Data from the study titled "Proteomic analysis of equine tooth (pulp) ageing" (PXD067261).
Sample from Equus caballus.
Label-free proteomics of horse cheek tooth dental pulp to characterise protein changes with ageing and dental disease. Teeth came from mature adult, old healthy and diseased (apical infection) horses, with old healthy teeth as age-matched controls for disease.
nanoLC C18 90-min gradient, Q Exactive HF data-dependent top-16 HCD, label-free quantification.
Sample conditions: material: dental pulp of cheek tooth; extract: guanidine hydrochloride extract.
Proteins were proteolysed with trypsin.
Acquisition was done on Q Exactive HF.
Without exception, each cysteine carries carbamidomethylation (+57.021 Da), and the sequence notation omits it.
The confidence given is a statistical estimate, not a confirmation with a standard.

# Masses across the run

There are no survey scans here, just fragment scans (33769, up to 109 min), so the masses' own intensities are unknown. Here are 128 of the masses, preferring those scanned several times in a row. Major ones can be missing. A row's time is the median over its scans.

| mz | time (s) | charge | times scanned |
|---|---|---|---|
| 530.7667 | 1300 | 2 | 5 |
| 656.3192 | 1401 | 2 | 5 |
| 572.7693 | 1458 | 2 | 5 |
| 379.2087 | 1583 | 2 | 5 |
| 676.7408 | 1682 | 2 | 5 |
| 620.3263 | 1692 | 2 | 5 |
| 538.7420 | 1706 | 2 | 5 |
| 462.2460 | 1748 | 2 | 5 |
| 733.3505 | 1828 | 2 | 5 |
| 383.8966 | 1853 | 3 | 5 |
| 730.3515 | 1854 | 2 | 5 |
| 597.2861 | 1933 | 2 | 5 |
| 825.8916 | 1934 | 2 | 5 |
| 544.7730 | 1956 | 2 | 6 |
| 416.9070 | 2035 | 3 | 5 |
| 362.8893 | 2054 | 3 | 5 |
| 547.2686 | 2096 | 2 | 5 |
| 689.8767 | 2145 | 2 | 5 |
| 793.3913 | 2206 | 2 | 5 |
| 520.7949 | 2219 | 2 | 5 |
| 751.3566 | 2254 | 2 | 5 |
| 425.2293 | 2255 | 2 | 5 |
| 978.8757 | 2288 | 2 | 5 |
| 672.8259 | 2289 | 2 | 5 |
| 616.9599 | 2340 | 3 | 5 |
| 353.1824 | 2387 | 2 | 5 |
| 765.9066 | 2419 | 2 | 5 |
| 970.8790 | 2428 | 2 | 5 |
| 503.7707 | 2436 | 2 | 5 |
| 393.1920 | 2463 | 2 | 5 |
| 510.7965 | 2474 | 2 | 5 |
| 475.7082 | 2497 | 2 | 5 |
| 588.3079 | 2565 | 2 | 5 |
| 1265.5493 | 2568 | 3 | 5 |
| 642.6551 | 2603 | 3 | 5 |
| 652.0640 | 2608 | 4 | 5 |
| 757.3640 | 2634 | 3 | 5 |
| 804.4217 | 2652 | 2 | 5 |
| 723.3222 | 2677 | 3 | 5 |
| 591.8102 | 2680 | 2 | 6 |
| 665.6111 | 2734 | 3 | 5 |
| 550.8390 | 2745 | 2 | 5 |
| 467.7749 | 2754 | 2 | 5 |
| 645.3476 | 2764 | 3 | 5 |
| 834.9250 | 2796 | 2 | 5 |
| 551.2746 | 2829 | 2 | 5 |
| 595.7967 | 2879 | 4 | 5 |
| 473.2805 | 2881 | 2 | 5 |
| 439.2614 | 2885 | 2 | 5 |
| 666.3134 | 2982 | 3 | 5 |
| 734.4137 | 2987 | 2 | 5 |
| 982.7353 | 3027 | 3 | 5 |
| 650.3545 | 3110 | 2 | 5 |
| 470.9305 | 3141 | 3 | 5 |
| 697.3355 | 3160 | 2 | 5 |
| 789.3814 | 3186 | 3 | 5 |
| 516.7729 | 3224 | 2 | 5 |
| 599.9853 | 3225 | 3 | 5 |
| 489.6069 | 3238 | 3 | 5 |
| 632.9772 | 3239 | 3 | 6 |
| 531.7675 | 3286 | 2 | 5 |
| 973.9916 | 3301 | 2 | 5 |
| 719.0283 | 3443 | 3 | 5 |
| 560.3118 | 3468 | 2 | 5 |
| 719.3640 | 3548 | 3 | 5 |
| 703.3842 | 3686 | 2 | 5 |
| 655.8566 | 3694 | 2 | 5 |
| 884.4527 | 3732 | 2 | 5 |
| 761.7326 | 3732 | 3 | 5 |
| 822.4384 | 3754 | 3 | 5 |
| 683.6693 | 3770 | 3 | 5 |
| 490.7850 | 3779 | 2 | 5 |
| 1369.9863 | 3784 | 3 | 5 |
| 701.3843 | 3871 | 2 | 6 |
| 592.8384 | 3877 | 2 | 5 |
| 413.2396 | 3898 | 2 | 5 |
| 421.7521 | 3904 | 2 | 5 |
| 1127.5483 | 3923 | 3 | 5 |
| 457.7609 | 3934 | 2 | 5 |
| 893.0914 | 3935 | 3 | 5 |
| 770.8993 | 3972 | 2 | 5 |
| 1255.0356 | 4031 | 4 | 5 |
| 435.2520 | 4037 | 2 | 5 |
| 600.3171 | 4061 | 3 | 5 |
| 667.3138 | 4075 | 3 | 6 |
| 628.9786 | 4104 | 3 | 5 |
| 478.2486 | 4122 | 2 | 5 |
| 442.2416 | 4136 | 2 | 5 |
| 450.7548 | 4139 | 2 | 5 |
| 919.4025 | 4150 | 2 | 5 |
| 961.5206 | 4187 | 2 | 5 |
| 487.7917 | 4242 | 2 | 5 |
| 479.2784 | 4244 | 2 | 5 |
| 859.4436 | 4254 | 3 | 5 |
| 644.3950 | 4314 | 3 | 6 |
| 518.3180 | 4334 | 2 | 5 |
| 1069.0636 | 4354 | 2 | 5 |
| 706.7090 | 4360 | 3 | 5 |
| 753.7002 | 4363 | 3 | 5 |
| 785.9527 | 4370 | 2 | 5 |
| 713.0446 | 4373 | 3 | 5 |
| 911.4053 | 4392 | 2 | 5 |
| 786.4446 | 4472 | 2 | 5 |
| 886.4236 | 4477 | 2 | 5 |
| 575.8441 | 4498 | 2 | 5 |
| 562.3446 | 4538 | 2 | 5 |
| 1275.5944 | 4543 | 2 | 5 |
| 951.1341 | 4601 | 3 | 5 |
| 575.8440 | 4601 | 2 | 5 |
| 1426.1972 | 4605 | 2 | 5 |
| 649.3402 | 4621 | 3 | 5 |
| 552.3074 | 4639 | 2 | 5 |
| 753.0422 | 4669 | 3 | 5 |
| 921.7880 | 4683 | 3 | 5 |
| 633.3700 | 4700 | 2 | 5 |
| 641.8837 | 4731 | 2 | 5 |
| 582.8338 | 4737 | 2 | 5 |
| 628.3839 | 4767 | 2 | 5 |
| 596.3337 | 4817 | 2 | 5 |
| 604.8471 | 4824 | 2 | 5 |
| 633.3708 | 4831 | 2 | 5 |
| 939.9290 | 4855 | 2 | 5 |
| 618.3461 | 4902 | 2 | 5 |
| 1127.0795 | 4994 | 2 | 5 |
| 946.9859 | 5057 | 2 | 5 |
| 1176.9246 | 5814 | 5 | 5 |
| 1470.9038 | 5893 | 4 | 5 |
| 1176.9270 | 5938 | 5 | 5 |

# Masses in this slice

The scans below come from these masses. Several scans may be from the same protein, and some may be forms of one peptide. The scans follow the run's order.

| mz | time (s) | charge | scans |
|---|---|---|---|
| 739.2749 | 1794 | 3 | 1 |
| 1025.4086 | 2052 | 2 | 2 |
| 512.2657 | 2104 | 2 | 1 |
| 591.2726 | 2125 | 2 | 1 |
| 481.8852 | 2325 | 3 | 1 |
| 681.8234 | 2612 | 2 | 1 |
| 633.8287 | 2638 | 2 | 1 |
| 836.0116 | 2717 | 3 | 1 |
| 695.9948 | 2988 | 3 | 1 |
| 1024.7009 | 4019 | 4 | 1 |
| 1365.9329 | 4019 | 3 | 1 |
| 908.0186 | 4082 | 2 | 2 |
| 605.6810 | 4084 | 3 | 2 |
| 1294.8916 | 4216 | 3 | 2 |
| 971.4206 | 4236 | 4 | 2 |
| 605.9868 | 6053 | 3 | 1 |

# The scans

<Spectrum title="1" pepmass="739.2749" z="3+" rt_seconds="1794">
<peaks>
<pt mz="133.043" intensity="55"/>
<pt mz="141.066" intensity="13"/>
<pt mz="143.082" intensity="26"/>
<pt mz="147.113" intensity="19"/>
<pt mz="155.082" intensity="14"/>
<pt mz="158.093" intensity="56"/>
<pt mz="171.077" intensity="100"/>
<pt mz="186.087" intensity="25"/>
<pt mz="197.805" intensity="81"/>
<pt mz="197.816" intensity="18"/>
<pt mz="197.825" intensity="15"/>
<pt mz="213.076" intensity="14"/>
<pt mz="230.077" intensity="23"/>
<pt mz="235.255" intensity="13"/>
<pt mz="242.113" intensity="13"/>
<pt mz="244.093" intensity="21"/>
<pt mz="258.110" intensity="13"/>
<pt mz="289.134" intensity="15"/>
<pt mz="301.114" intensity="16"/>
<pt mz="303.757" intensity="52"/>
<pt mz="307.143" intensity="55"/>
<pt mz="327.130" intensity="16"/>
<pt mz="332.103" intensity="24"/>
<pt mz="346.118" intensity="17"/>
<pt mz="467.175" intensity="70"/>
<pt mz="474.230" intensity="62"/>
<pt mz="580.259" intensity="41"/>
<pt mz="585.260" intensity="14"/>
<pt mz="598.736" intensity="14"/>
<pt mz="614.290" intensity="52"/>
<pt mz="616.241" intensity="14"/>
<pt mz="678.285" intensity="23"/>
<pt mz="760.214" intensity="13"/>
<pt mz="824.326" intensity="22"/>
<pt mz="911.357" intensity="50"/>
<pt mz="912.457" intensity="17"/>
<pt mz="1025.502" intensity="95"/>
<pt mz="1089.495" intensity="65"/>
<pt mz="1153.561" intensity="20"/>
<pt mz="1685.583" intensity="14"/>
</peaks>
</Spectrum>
First choice: NACNGVNDCGDQSDELCCK 0.99
From: Complement factor I (CFI, A0A9L0RE17)
Fragment ions: y1 (147.113), y2 (307.143), y3 (467.175), y4 (580.259), y6 (824.326), y7 (911.357), b2 (186.087), b3 (346.118), y2-18 (289.134), a2 (158.093), int(GDQ) (301.114), int(CNG) (332.103), Imm-C(cam) (133.043)

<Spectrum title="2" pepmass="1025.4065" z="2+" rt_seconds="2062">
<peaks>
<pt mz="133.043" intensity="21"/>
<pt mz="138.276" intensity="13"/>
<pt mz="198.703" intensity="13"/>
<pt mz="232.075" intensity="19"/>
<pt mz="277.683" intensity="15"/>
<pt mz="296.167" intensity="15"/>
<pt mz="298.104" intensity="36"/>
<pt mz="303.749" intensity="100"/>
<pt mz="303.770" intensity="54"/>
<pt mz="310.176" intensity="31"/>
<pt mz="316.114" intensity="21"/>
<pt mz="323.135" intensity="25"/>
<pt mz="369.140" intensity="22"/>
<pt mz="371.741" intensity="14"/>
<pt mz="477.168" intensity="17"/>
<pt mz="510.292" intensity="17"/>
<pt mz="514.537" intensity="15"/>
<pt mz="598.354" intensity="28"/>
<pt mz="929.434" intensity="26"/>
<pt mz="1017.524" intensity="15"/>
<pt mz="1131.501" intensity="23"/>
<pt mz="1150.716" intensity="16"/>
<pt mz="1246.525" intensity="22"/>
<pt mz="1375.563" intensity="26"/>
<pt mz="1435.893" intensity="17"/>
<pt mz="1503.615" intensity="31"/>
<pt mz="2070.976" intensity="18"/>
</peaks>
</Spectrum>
First choice: EGEACGAEDSDTCGTSLYK 0.90
From: Fibulin-2 (FBLN2, F6YCN2)
Fragment ions: y2 (310.176), y4 (510.292), y8 (929.434), y10 (1131.501), y11 (1246.525), y12 (1375.563), y14 (1503.615), b3 (316.114), b3-18 (298.104), b4-18 (369.140), Imm-C(cam) (133.043)

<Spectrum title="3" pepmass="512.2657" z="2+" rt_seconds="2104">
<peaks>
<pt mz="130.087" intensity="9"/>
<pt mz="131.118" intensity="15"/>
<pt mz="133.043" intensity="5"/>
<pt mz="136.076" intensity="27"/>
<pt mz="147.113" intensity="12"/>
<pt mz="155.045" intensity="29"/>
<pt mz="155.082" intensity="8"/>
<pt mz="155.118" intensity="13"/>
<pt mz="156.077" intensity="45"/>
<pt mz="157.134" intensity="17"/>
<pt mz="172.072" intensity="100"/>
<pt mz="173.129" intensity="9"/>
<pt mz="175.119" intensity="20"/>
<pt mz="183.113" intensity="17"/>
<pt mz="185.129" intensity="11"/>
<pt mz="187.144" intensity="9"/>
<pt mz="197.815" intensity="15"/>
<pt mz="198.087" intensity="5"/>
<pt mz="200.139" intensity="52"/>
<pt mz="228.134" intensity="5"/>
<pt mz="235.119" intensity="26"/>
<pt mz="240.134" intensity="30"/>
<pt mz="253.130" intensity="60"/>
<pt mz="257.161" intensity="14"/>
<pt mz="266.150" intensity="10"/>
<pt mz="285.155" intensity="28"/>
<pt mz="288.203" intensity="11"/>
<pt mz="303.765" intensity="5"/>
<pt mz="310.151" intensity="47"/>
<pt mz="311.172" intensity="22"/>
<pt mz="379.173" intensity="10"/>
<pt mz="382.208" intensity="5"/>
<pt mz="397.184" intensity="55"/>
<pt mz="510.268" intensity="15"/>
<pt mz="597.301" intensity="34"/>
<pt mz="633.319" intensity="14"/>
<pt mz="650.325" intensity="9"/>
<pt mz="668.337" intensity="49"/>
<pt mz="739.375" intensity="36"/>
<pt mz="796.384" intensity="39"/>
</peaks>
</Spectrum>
First choice: GNLAASLSGPH 0.99
From: Superoxide dismutase [Cu-Zn] (SOD3, A0A9L0SUY6)
Fragment ions: y1 (156.077), y2 (253.130), y3 (310.151), y4 (397.184), y5 (510.268), y6 (597.301), y7 (668.337), y8 (739.375), b2 (172.072), b3 (285.155), y2-18 (235.119), y4-18 (379.173), y7-18 (650.325), b2-17 (155.045), a3 (257.161), int(GP) (155.082), int(LA-28) (157.134), int(LA) (185.129), int(NL-28) (200.139), int(NL) (228.134)

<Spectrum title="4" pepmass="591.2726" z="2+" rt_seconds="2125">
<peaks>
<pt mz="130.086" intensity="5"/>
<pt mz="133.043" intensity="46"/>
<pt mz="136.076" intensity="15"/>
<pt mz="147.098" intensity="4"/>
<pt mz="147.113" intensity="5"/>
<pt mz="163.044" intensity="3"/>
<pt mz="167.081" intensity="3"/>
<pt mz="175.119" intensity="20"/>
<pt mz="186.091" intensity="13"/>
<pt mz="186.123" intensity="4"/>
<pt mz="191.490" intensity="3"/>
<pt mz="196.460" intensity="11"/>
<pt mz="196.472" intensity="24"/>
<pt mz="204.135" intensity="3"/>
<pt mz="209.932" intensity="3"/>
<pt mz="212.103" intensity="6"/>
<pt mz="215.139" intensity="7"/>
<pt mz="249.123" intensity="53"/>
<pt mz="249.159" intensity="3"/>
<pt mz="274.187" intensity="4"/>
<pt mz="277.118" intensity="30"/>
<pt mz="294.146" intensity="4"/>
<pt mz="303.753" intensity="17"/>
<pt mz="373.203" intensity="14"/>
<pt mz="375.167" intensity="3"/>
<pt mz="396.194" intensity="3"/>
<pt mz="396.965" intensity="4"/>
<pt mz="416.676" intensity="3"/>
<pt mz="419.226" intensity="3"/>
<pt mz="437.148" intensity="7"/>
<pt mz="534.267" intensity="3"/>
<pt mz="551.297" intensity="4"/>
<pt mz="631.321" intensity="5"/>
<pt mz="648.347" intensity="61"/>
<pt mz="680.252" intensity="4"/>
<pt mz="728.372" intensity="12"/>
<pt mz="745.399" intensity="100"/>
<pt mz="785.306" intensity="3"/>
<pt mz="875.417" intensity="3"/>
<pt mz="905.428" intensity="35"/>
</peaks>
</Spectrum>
First choice: FECPPNYVR 0.99
From: Fibulin-2 (FBLN2, F6YCN2)
Fragment ions: y1 (175.119), y2 (274.187), y4 (551.297), y5 (648.347), y6 (745.399), y6^2+ (373.203), y7 (905.428), b2 (277.118), b3 (437.148), y4-17 (534.267), y5-17 (631.321), y6-17 (728.372), a2 (249.123), int(PN) (212.103), int(PNY) (375.167), Imm-C(cam) (133.043), Imm-Y (136.076)

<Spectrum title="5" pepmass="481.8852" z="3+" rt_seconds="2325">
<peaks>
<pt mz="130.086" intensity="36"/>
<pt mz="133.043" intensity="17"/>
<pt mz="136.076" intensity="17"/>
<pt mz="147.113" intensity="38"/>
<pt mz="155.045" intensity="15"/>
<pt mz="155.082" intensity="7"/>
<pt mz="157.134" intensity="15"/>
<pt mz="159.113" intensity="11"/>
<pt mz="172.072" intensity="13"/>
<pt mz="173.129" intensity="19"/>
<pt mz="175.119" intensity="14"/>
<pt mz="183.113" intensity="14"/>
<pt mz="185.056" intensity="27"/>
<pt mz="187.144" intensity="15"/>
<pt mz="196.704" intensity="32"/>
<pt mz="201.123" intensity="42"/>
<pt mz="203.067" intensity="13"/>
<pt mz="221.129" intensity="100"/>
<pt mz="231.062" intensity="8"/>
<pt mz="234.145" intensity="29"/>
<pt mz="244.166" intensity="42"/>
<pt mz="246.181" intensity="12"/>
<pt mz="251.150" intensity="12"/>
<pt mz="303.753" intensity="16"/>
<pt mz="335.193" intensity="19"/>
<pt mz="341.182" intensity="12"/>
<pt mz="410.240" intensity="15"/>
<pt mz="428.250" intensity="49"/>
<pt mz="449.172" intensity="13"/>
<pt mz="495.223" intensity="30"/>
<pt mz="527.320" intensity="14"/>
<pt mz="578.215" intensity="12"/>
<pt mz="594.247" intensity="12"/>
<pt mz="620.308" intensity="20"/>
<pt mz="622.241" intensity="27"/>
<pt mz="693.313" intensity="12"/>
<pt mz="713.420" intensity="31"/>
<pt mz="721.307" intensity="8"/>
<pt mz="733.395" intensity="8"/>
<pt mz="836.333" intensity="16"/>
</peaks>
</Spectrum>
First choice: GNPTVEVDLCTSK with an aluminium ion in place of three protons (+23.958 Da) (unlocalised) 0.90
From: phosphopyruvate hydratase (ENO1, A0A3Q2IEM4)
Fragment ions: y1 (147.113), y2 (234.145), y3 (335.193), y4 (495.223), b2 (172.072), b6 (622.241), b7 (721.307), b8 (836.333), y1-17 (130.086), b2-17 (155.045), a6 (594.247), a7 (693.313), Imm-C(cam) (133.043)

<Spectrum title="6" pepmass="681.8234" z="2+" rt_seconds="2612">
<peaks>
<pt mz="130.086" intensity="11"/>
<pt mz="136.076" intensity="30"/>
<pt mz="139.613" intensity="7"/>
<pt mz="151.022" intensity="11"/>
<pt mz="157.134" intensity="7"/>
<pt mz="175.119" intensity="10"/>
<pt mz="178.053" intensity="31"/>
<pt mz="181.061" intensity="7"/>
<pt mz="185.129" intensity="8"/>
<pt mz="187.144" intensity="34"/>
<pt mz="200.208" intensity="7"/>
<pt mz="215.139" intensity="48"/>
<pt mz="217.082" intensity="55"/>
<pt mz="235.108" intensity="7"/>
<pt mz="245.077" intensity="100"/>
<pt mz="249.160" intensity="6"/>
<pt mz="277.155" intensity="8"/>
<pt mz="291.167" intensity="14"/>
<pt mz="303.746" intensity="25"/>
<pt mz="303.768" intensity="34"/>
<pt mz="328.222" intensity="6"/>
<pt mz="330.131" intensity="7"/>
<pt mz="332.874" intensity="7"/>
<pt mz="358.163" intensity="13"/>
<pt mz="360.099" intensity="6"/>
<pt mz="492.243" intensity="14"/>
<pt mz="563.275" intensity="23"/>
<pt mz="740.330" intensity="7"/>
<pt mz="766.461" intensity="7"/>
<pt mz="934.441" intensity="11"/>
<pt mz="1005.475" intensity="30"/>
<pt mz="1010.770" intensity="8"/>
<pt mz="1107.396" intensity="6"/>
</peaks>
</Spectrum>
First choice: DELAEEIANSSGK 0.99
From: Myosin-9 (MYH9, F6X485)
Fragment ions: y3 (291.167), y5 (492.243), y6 (563.275), y9 (934.441), y10 (1005.475), b2 (245.077), b3 (358.163), y1-17 (130.086), a2 (217.082), int(LA-28) (157.134), int(LA) (185.129), int(AEE) (330.131)

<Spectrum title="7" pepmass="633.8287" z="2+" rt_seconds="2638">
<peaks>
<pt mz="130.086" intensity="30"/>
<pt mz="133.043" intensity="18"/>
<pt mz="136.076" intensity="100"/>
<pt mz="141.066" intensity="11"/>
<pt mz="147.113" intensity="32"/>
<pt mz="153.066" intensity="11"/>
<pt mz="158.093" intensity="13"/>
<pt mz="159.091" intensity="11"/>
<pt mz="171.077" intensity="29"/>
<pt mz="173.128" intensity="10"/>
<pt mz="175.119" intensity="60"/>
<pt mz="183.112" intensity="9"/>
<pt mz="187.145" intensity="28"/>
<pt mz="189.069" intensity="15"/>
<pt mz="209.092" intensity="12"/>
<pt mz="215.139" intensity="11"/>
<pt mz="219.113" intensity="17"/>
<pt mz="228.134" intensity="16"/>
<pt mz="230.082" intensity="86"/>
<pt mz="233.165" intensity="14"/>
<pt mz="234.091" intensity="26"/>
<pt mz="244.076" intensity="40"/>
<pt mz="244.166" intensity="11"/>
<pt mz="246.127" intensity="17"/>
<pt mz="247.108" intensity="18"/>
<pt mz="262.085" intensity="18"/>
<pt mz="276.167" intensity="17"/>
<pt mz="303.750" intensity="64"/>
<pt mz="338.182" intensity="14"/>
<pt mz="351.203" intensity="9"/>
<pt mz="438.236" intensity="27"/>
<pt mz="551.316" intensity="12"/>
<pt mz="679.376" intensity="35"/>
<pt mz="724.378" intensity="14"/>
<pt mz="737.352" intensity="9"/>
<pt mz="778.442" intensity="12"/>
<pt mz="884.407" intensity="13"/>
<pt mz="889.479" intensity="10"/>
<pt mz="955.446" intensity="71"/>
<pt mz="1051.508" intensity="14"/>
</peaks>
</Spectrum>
First choice: CTVQVGAISGFK 0.99
From: von Willebrand factor (VWF, A0A9L0R734)
Fragment ions: y1 (147.113), y3 (351.203), y4 (438.236), y5 (551.316), y7 (679.376), y8 (778.442), b2 (262.085), y1-17 (130.086), y9-17 (889.479), b2-18 (244.076), a1 (133.043), a2 (234.091), int(VGA) (228.134)

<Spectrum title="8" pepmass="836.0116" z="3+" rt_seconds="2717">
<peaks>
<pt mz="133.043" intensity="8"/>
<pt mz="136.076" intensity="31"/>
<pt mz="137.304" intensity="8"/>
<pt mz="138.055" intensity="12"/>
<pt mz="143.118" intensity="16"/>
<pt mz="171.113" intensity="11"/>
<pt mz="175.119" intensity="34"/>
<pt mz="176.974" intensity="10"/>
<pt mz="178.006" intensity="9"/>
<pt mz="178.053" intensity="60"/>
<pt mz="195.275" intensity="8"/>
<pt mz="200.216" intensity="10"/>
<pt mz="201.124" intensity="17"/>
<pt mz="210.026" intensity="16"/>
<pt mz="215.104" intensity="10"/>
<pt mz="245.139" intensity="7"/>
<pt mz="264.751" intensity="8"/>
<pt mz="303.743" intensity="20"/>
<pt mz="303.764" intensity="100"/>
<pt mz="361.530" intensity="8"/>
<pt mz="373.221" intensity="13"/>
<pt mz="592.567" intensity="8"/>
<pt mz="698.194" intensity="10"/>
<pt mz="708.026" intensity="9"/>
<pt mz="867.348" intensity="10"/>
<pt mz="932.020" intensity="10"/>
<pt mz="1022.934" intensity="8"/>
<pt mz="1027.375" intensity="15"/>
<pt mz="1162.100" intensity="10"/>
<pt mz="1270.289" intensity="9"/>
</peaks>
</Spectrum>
First choice: AVYSIDTEDVEEQCSCCSPTR 0.90
From: von Willebrand factor (VWF, A0A9L0R734)
Fragment ions: y1 (175.119), y3 (373.221), y7 (867.348), y8 (1027.375), b2 (171.113), a2 (143.118), Imm-C(cam) (133.043), Imm-Y (136.076)

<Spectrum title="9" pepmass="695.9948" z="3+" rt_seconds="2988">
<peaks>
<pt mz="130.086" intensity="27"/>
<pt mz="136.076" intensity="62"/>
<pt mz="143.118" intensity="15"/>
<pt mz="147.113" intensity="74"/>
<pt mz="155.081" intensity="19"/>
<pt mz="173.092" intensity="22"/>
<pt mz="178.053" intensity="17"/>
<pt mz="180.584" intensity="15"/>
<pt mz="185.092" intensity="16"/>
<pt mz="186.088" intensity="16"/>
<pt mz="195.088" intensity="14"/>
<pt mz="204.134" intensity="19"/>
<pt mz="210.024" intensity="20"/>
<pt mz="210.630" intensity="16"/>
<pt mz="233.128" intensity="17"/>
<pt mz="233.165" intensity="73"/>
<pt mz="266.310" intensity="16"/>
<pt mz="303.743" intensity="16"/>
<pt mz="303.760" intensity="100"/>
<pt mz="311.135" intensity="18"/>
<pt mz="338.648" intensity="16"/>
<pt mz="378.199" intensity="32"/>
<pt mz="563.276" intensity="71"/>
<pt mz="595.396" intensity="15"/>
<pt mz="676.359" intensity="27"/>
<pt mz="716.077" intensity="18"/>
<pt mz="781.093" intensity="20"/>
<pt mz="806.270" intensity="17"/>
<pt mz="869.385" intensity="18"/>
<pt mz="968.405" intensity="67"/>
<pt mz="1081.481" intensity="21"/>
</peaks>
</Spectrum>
Compared with scan 6, this peptide measures about 723.33 Da heavier. Shared peaks include that scan's y6. Moved by the same mass: scan 6's b2 to 968.405 (b8 here), b3 to 1081.481 (b9 here).
First choice: [-17.0265]-QAQQERDELAEEIANSSGK 0.90
From: Myosin-9 (MYH9, F6X485)
Fragment ions: y1 (147.113), y2 (204.134), y4 (378.199), y6 (563.276), y7 (676.359), b3 (311.135), b8 (968.405), b9 (1081.481), y1-17 (130.086), a2 (155.081), int(AN) (186.088)

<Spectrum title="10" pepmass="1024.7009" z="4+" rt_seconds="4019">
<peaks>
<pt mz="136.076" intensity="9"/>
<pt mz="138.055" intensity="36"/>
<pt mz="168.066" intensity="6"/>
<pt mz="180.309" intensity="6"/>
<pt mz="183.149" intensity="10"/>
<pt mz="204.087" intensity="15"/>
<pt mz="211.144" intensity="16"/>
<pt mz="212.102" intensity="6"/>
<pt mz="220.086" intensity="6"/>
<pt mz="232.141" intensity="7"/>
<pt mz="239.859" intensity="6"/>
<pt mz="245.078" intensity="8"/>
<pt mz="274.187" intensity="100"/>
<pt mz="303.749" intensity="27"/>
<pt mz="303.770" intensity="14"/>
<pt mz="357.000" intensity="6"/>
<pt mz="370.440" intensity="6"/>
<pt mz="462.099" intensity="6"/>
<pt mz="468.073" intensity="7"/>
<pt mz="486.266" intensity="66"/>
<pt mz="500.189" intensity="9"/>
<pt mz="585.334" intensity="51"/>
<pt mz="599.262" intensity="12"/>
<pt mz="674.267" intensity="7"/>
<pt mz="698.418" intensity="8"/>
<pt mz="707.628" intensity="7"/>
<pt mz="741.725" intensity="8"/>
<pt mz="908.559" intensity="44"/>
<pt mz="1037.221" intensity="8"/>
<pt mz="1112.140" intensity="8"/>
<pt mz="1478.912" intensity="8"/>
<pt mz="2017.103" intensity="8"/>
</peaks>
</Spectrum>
First choice: AEGQSCESNPNLGYPCNQVMLSCCEGEDPLIVPDVR with an M+1 precursor 0.55
From: Fibulin-2 (FBLN2, F6YCN2), if the peptide is right
Fragment ions: y2 (274.187), y4 (486.266), y5 (585.334), y6 (698.418), y8 (908.559), int(PL-28) (183.149), int(PL) (211.144), int(NP) (212.102), int(ED) (245.078), int(PCNQ) (500.189), int(PCNQV) (599.262), Imm-Y (136.076)

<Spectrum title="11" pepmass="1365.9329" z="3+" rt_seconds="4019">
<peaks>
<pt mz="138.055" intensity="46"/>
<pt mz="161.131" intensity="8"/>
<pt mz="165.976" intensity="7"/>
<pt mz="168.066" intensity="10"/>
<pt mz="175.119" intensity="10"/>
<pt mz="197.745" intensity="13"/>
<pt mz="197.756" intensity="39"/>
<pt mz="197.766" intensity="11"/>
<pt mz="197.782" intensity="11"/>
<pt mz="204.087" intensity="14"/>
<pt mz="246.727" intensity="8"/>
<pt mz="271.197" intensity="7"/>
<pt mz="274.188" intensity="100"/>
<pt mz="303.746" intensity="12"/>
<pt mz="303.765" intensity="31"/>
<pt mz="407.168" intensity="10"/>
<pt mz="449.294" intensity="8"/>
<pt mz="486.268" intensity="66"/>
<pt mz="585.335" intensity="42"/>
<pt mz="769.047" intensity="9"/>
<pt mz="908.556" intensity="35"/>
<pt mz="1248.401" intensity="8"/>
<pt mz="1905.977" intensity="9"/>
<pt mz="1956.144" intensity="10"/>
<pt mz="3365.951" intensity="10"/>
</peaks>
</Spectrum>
First choice: AEGQSCESNPNLGYPCNQVMLSCCEGEDPLIVPDVR with an M+1 precursor 0.55
From: Fibulin-2 (FBLN2, F6YCN2), if the peptide is right
Fragment ions: y1 (175.119), y2 (274.188), y4 (486.268), y5 (585.335), y8 (908.556)

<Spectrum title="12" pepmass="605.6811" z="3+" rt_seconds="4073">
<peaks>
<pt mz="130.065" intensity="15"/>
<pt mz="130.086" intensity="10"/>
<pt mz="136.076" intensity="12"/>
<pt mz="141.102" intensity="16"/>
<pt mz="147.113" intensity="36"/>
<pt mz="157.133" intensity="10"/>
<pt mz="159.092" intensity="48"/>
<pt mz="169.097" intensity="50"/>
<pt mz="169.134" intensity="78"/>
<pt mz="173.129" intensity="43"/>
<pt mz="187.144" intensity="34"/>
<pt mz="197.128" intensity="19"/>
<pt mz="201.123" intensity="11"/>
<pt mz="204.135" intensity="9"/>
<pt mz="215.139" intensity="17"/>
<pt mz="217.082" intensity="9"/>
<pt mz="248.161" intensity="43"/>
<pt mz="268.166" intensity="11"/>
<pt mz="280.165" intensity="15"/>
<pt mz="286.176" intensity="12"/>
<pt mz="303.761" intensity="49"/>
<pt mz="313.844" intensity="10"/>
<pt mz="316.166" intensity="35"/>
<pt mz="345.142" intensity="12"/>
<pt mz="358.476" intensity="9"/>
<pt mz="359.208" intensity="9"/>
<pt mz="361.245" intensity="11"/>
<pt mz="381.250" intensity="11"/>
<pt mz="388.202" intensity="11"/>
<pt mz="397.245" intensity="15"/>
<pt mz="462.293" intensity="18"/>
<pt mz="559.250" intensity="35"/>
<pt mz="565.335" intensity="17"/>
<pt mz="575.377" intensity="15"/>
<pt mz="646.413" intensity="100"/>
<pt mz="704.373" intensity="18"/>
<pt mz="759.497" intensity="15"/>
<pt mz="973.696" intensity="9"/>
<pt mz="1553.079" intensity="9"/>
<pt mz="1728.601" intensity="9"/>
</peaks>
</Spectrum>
First choice: ISPVPAFAGDTIALTITK 0.99
From: Fibulin-2 (FBLN2, F6YCN2)
Fragment ions: y1 (147.113), y2 (248.161), y3 (361.245), y4 (462.293), y5 (575.377), y6 (646.413), y7 (759.497), b2 (201.123), b4 (397.245), b6 (565.335), y1-17 (130.086), b3-18 (280.165), a2 (173.129), int(VPA) (268.166), int(TIA) (286.176), int(PAF) (316.166), int(AGDT) (345.142), int(PAFAGD) (559.250)

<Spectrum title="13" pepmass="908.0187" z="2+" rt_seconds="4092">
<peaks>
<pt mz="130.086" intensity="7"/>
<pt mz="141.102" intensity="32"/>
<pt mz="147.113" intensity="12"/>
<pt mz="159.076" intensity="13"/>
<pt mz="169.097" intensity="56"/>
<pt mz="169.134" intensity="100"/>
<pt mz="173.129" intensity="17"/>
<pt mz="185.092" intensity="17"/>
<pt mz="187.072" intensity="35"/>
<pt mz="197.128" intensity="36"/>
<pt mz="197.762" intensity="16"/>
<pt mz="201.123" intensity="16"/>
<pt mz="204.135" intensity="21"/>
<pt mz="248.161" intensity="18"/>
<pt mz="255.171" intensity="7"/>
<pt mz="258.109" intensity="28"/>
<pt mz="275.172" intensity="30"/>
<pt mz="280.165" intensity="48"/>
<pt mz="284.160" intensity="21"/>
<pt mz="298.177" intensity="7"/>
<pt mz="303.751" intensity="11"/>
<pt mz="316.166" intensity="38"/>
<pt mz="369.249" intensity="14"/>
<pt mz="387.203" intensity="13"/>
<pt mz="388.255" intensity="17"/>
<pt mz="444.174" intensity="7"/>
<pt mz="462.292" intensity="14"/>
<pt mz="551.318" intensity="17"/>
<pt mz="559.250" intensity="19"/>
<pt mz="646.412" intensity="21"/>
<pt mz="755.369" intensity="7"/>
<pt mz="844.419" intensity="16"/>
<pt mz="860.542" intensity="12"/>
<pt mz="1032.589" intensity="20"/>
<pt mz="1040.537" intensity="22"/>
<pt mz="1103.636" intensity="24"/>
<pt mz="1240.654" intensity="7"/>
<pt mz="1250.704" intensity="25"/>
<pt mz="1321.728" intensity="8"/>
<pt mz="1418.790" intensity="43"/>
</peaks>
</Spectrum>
The same neutral mass as scan 12, at another charge and at about the same time. The peaks in common include that scan's b2, y1, y2, y4 and y6.
First choice: ISPVPAFAGDTIALTITK 0.99
From: Fibulin-2 (FBLN2, F6YCN2)
Fragment ions: y1 (147.113), y2 (248.161), y4 (462.292), y6 (646.412), y8 (860.542), y10 (1032.589), y11 (1103.636), y12 (1250.704), y13 (1321.728), y14 (1418.790), b2 (201.123), b3 (298.177), b13 (1240.654), y1-17 (130.086), b3-18 (280.165), a2 (173.129), int(SPV) (284.160), int(PAF) (316.166), int(PAFA) (387.203), int(PAFAGD) (559.250)
Looks chimeric with: GEADAMSLDGGFIYIAGK (2+), giving b2 (187.072), y2 (204.135), b3 (258.109), y3 (275.172), y4 (388.255), b5 (444.174), y5 (551.318), y10 (1040.537)

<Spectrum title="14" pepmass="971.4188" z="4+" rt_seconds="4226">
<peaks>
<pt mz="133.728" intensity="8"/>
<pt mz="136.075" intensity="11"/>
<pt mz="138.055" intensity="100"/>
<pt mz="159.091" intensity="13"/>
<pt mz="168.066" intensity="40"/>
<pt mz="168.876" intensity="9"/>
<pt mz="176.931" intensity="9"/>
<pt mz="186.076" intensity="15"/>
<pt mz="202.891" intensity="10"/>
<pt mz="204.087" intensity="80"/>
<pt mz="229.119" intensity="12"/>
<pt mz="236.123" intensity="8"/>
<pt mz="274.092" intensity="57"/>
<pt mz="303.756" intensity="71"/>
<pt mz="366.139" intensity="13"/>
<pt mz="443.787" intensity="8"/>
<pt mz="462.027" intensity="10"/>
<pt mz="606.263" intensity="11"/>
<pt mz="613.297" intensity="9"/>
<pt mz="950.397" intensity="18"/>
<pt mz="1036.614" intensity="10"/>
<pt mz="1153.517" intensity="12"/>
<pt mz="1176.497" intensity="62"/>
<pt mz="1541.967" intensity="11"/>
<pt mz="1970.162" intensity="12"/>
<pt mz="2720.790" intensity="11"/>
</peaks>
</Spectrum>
First choice: DLIETCCAAGQQWAIDNDECLEIPESGAEGDVCR with an M+1 precursor 0.55
From: Fibulin-2 (FBLN2, F6YCN2), if the peptide is right
Fragment ions: y5 (606.263), y9 (950.397), y11 (1176.497), b2 (229.119), Imm-W (159.091)

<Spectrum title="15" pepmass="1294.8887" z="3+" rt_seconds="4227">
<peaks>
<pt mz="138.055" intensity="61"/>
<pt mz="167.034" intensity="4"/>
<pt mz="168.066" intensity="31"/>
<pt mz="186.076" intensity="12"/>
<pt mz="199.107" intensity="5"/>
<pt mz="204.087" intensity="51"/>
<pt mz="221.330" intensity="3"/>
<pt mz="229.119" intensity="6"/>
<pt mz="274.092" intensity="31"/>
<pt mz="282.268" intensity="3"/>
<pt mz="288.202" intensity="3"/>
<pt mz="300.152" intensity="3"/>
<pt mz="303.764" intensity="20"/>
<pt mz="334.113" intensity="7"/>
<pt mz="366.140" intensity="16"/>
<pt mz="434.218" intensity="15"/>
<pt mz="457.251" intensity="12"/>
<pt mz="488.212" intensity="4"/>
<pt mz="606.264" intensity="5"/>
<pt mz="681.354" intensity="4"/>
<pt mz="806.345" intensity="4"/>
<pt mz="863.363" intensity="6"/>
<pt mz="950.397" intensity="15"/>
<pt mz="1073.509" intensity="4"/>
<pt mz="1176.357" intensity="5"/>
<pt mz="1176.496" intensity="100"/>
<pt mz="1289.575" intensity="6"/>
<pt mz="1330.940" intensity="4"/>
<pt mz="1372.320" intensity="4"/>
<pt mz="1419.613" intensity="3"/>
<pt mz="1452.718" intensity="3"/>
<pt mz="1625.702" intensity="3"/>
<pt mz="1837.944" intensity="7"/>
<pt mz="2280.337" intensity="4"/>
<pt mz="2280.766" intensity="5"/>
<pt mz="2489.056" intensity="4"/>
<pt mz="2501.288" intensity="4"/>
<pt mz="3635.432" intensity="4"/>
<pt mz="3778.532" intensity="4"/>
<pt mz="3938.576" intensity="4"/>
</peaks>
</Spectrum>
First choice: DLIETCCAAGQQWAIDNDECLEIPESGAEGDVCR with an M+1 precursor 0.55
From: Fibulin-2 (FBLN2, F6YCN2), if the peptide is right
Fragment ions: y3 (434.218), y5 (606.264), y7 (806.345), y8 (863.363), y9 (950.397), y11 (1176.496), y12 (1289.575), b2 (229.119), int(AID) (300.152)

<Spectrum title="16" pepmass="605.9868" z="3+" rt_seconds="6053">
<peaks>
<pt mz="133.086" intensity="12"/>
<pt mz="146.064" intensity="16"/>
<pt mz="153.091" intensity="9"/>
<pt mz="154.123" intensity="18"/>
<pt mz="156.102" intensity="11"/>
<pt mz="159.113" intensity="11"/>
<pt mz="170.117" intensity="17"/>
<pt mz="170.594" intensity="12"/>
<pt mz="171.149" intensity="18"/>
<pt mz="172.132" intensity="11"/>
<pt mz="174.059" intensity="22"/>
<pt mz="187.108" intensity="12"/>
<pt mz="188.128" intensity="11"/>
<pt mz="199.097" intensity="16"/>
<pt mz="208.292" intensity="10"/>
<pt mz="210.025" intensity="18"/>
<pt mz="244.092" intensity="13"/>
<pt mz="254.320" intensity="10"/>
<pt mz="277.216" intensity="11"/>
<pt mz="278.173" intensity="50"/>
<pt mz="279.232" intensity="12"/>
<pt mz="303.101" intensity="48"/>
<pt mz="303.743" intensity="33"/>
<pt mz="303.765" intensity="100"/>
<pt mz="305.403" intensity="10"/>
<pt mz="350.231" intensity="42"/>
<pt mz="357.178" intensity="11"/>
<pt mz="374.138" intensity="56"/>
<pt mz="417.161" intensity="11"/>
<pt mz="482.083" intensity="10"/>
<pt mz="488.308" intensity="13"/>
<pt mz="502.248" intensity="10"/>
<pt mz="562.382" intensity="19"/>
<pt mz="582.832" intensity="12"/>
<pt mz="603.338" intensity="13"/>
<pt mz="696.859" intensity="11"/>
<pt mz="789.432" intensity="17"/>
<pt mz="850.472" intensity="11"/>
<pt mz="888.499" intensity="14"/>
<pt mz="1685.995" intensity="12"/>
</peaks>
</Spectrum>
First choice: [+42.0106]-MEAVLNEVVSVDDLLK 0.90
From: Mitochondrial fission 1 protein (FIS1, A0A3Q2H7N6)
Fragment ions: y4 (488.308), y5 (603.338), y7 (789.432), y8 (888.499), b1 (174.059), b2 (303.101), b3 (374.138), a1 (146.064), int(LNE) (357.178), int(SVDD) (417.161)

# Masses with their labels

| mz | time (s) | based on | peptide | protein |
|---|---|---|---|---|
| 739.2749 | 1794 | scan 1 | NACNGVNDCGDQSDELCCK | CFI |
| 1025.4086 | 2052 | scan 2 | EGEACGAEDSDTCGTSLYK | FBLN2 |
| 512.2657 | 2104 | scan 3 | GNLAASLSGPH | SOD3 |
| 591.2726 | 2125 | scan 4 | FECPPNYVR | FBLN2 |
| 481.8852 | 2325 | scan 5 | GNPTVEVDLCTSK and an aluminium ion in place of three protons (+23.958 Da), position not fixed by the fragments | ENO1 |
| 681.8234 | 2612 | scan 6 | DELAEEIANSSGK | MYH9 |
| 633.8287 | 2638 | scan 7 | CTVQVGAISGFK | VWF |
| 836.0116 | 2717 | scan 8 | AVYSIDTEDVEEQCSCCSPTR | VWF |
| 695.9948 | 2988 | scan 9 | [-17.0265]-QAQQERDELAEEIANSSGK | MYH9 |
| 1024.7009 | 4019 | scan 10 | AEGQSCESNPNLGYPCNQVMLSCCEGEDPLIVPDVR with an M+1 precursor (uncertain) | FBLN2, if the peptide is right |
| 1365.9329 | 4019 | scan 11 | AEGQSCESNPNLGYPCNQVMLSCCEGEDPLIVPDVR with an M+1 precursor (uncertain) | FBLN2, if the peptide is right |
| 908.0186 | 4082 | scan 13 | ISPVPAFAGDTIALTITK | FBLN2 |
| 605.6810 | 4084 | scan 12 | ISPVPAFAGDTIALTITK | FBLN2 |
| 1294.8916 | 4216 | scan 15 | DLIETCCAAGQQWAIDNDECLEIPESGAEGDVCR with an M+1 precursor (uncertain) | FBLN2, if the peptide is right |
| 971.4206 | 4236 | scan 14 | DLIETCCAAGQQWAIDNDECLEIPESGAEGDVCR with an M+1 precursor (uncertain) | FBLN2, if the peptide is right |
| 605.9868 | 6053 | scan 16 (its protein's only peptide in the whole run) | [+42.0106]-MEAVLNEVVSVDDLLK | FIS1 (rests on one peptide) |

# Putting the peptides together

- Scans 2, 4, 12 and 13: 3 peptides of Fibulin-2 (FBLN2, F6YCN2). These scans cover residues 497-515, 1100-1108 and 1152-1169 of its 1230 residues. Scans 10, 11, 14 and 15 may belong here too.
- Scans 6 and 9: 2 peptides of Myosin-9 (MYH9, F6X485). These scans cover residues 1719-1737 of its 1981 residues.
- Scans 7 and 8: 2 peptides of von Willebrand factor (VWF, A0A9L0R734). These scans cover residues 2720-2731 and 2873-2893 of its 2928 residues.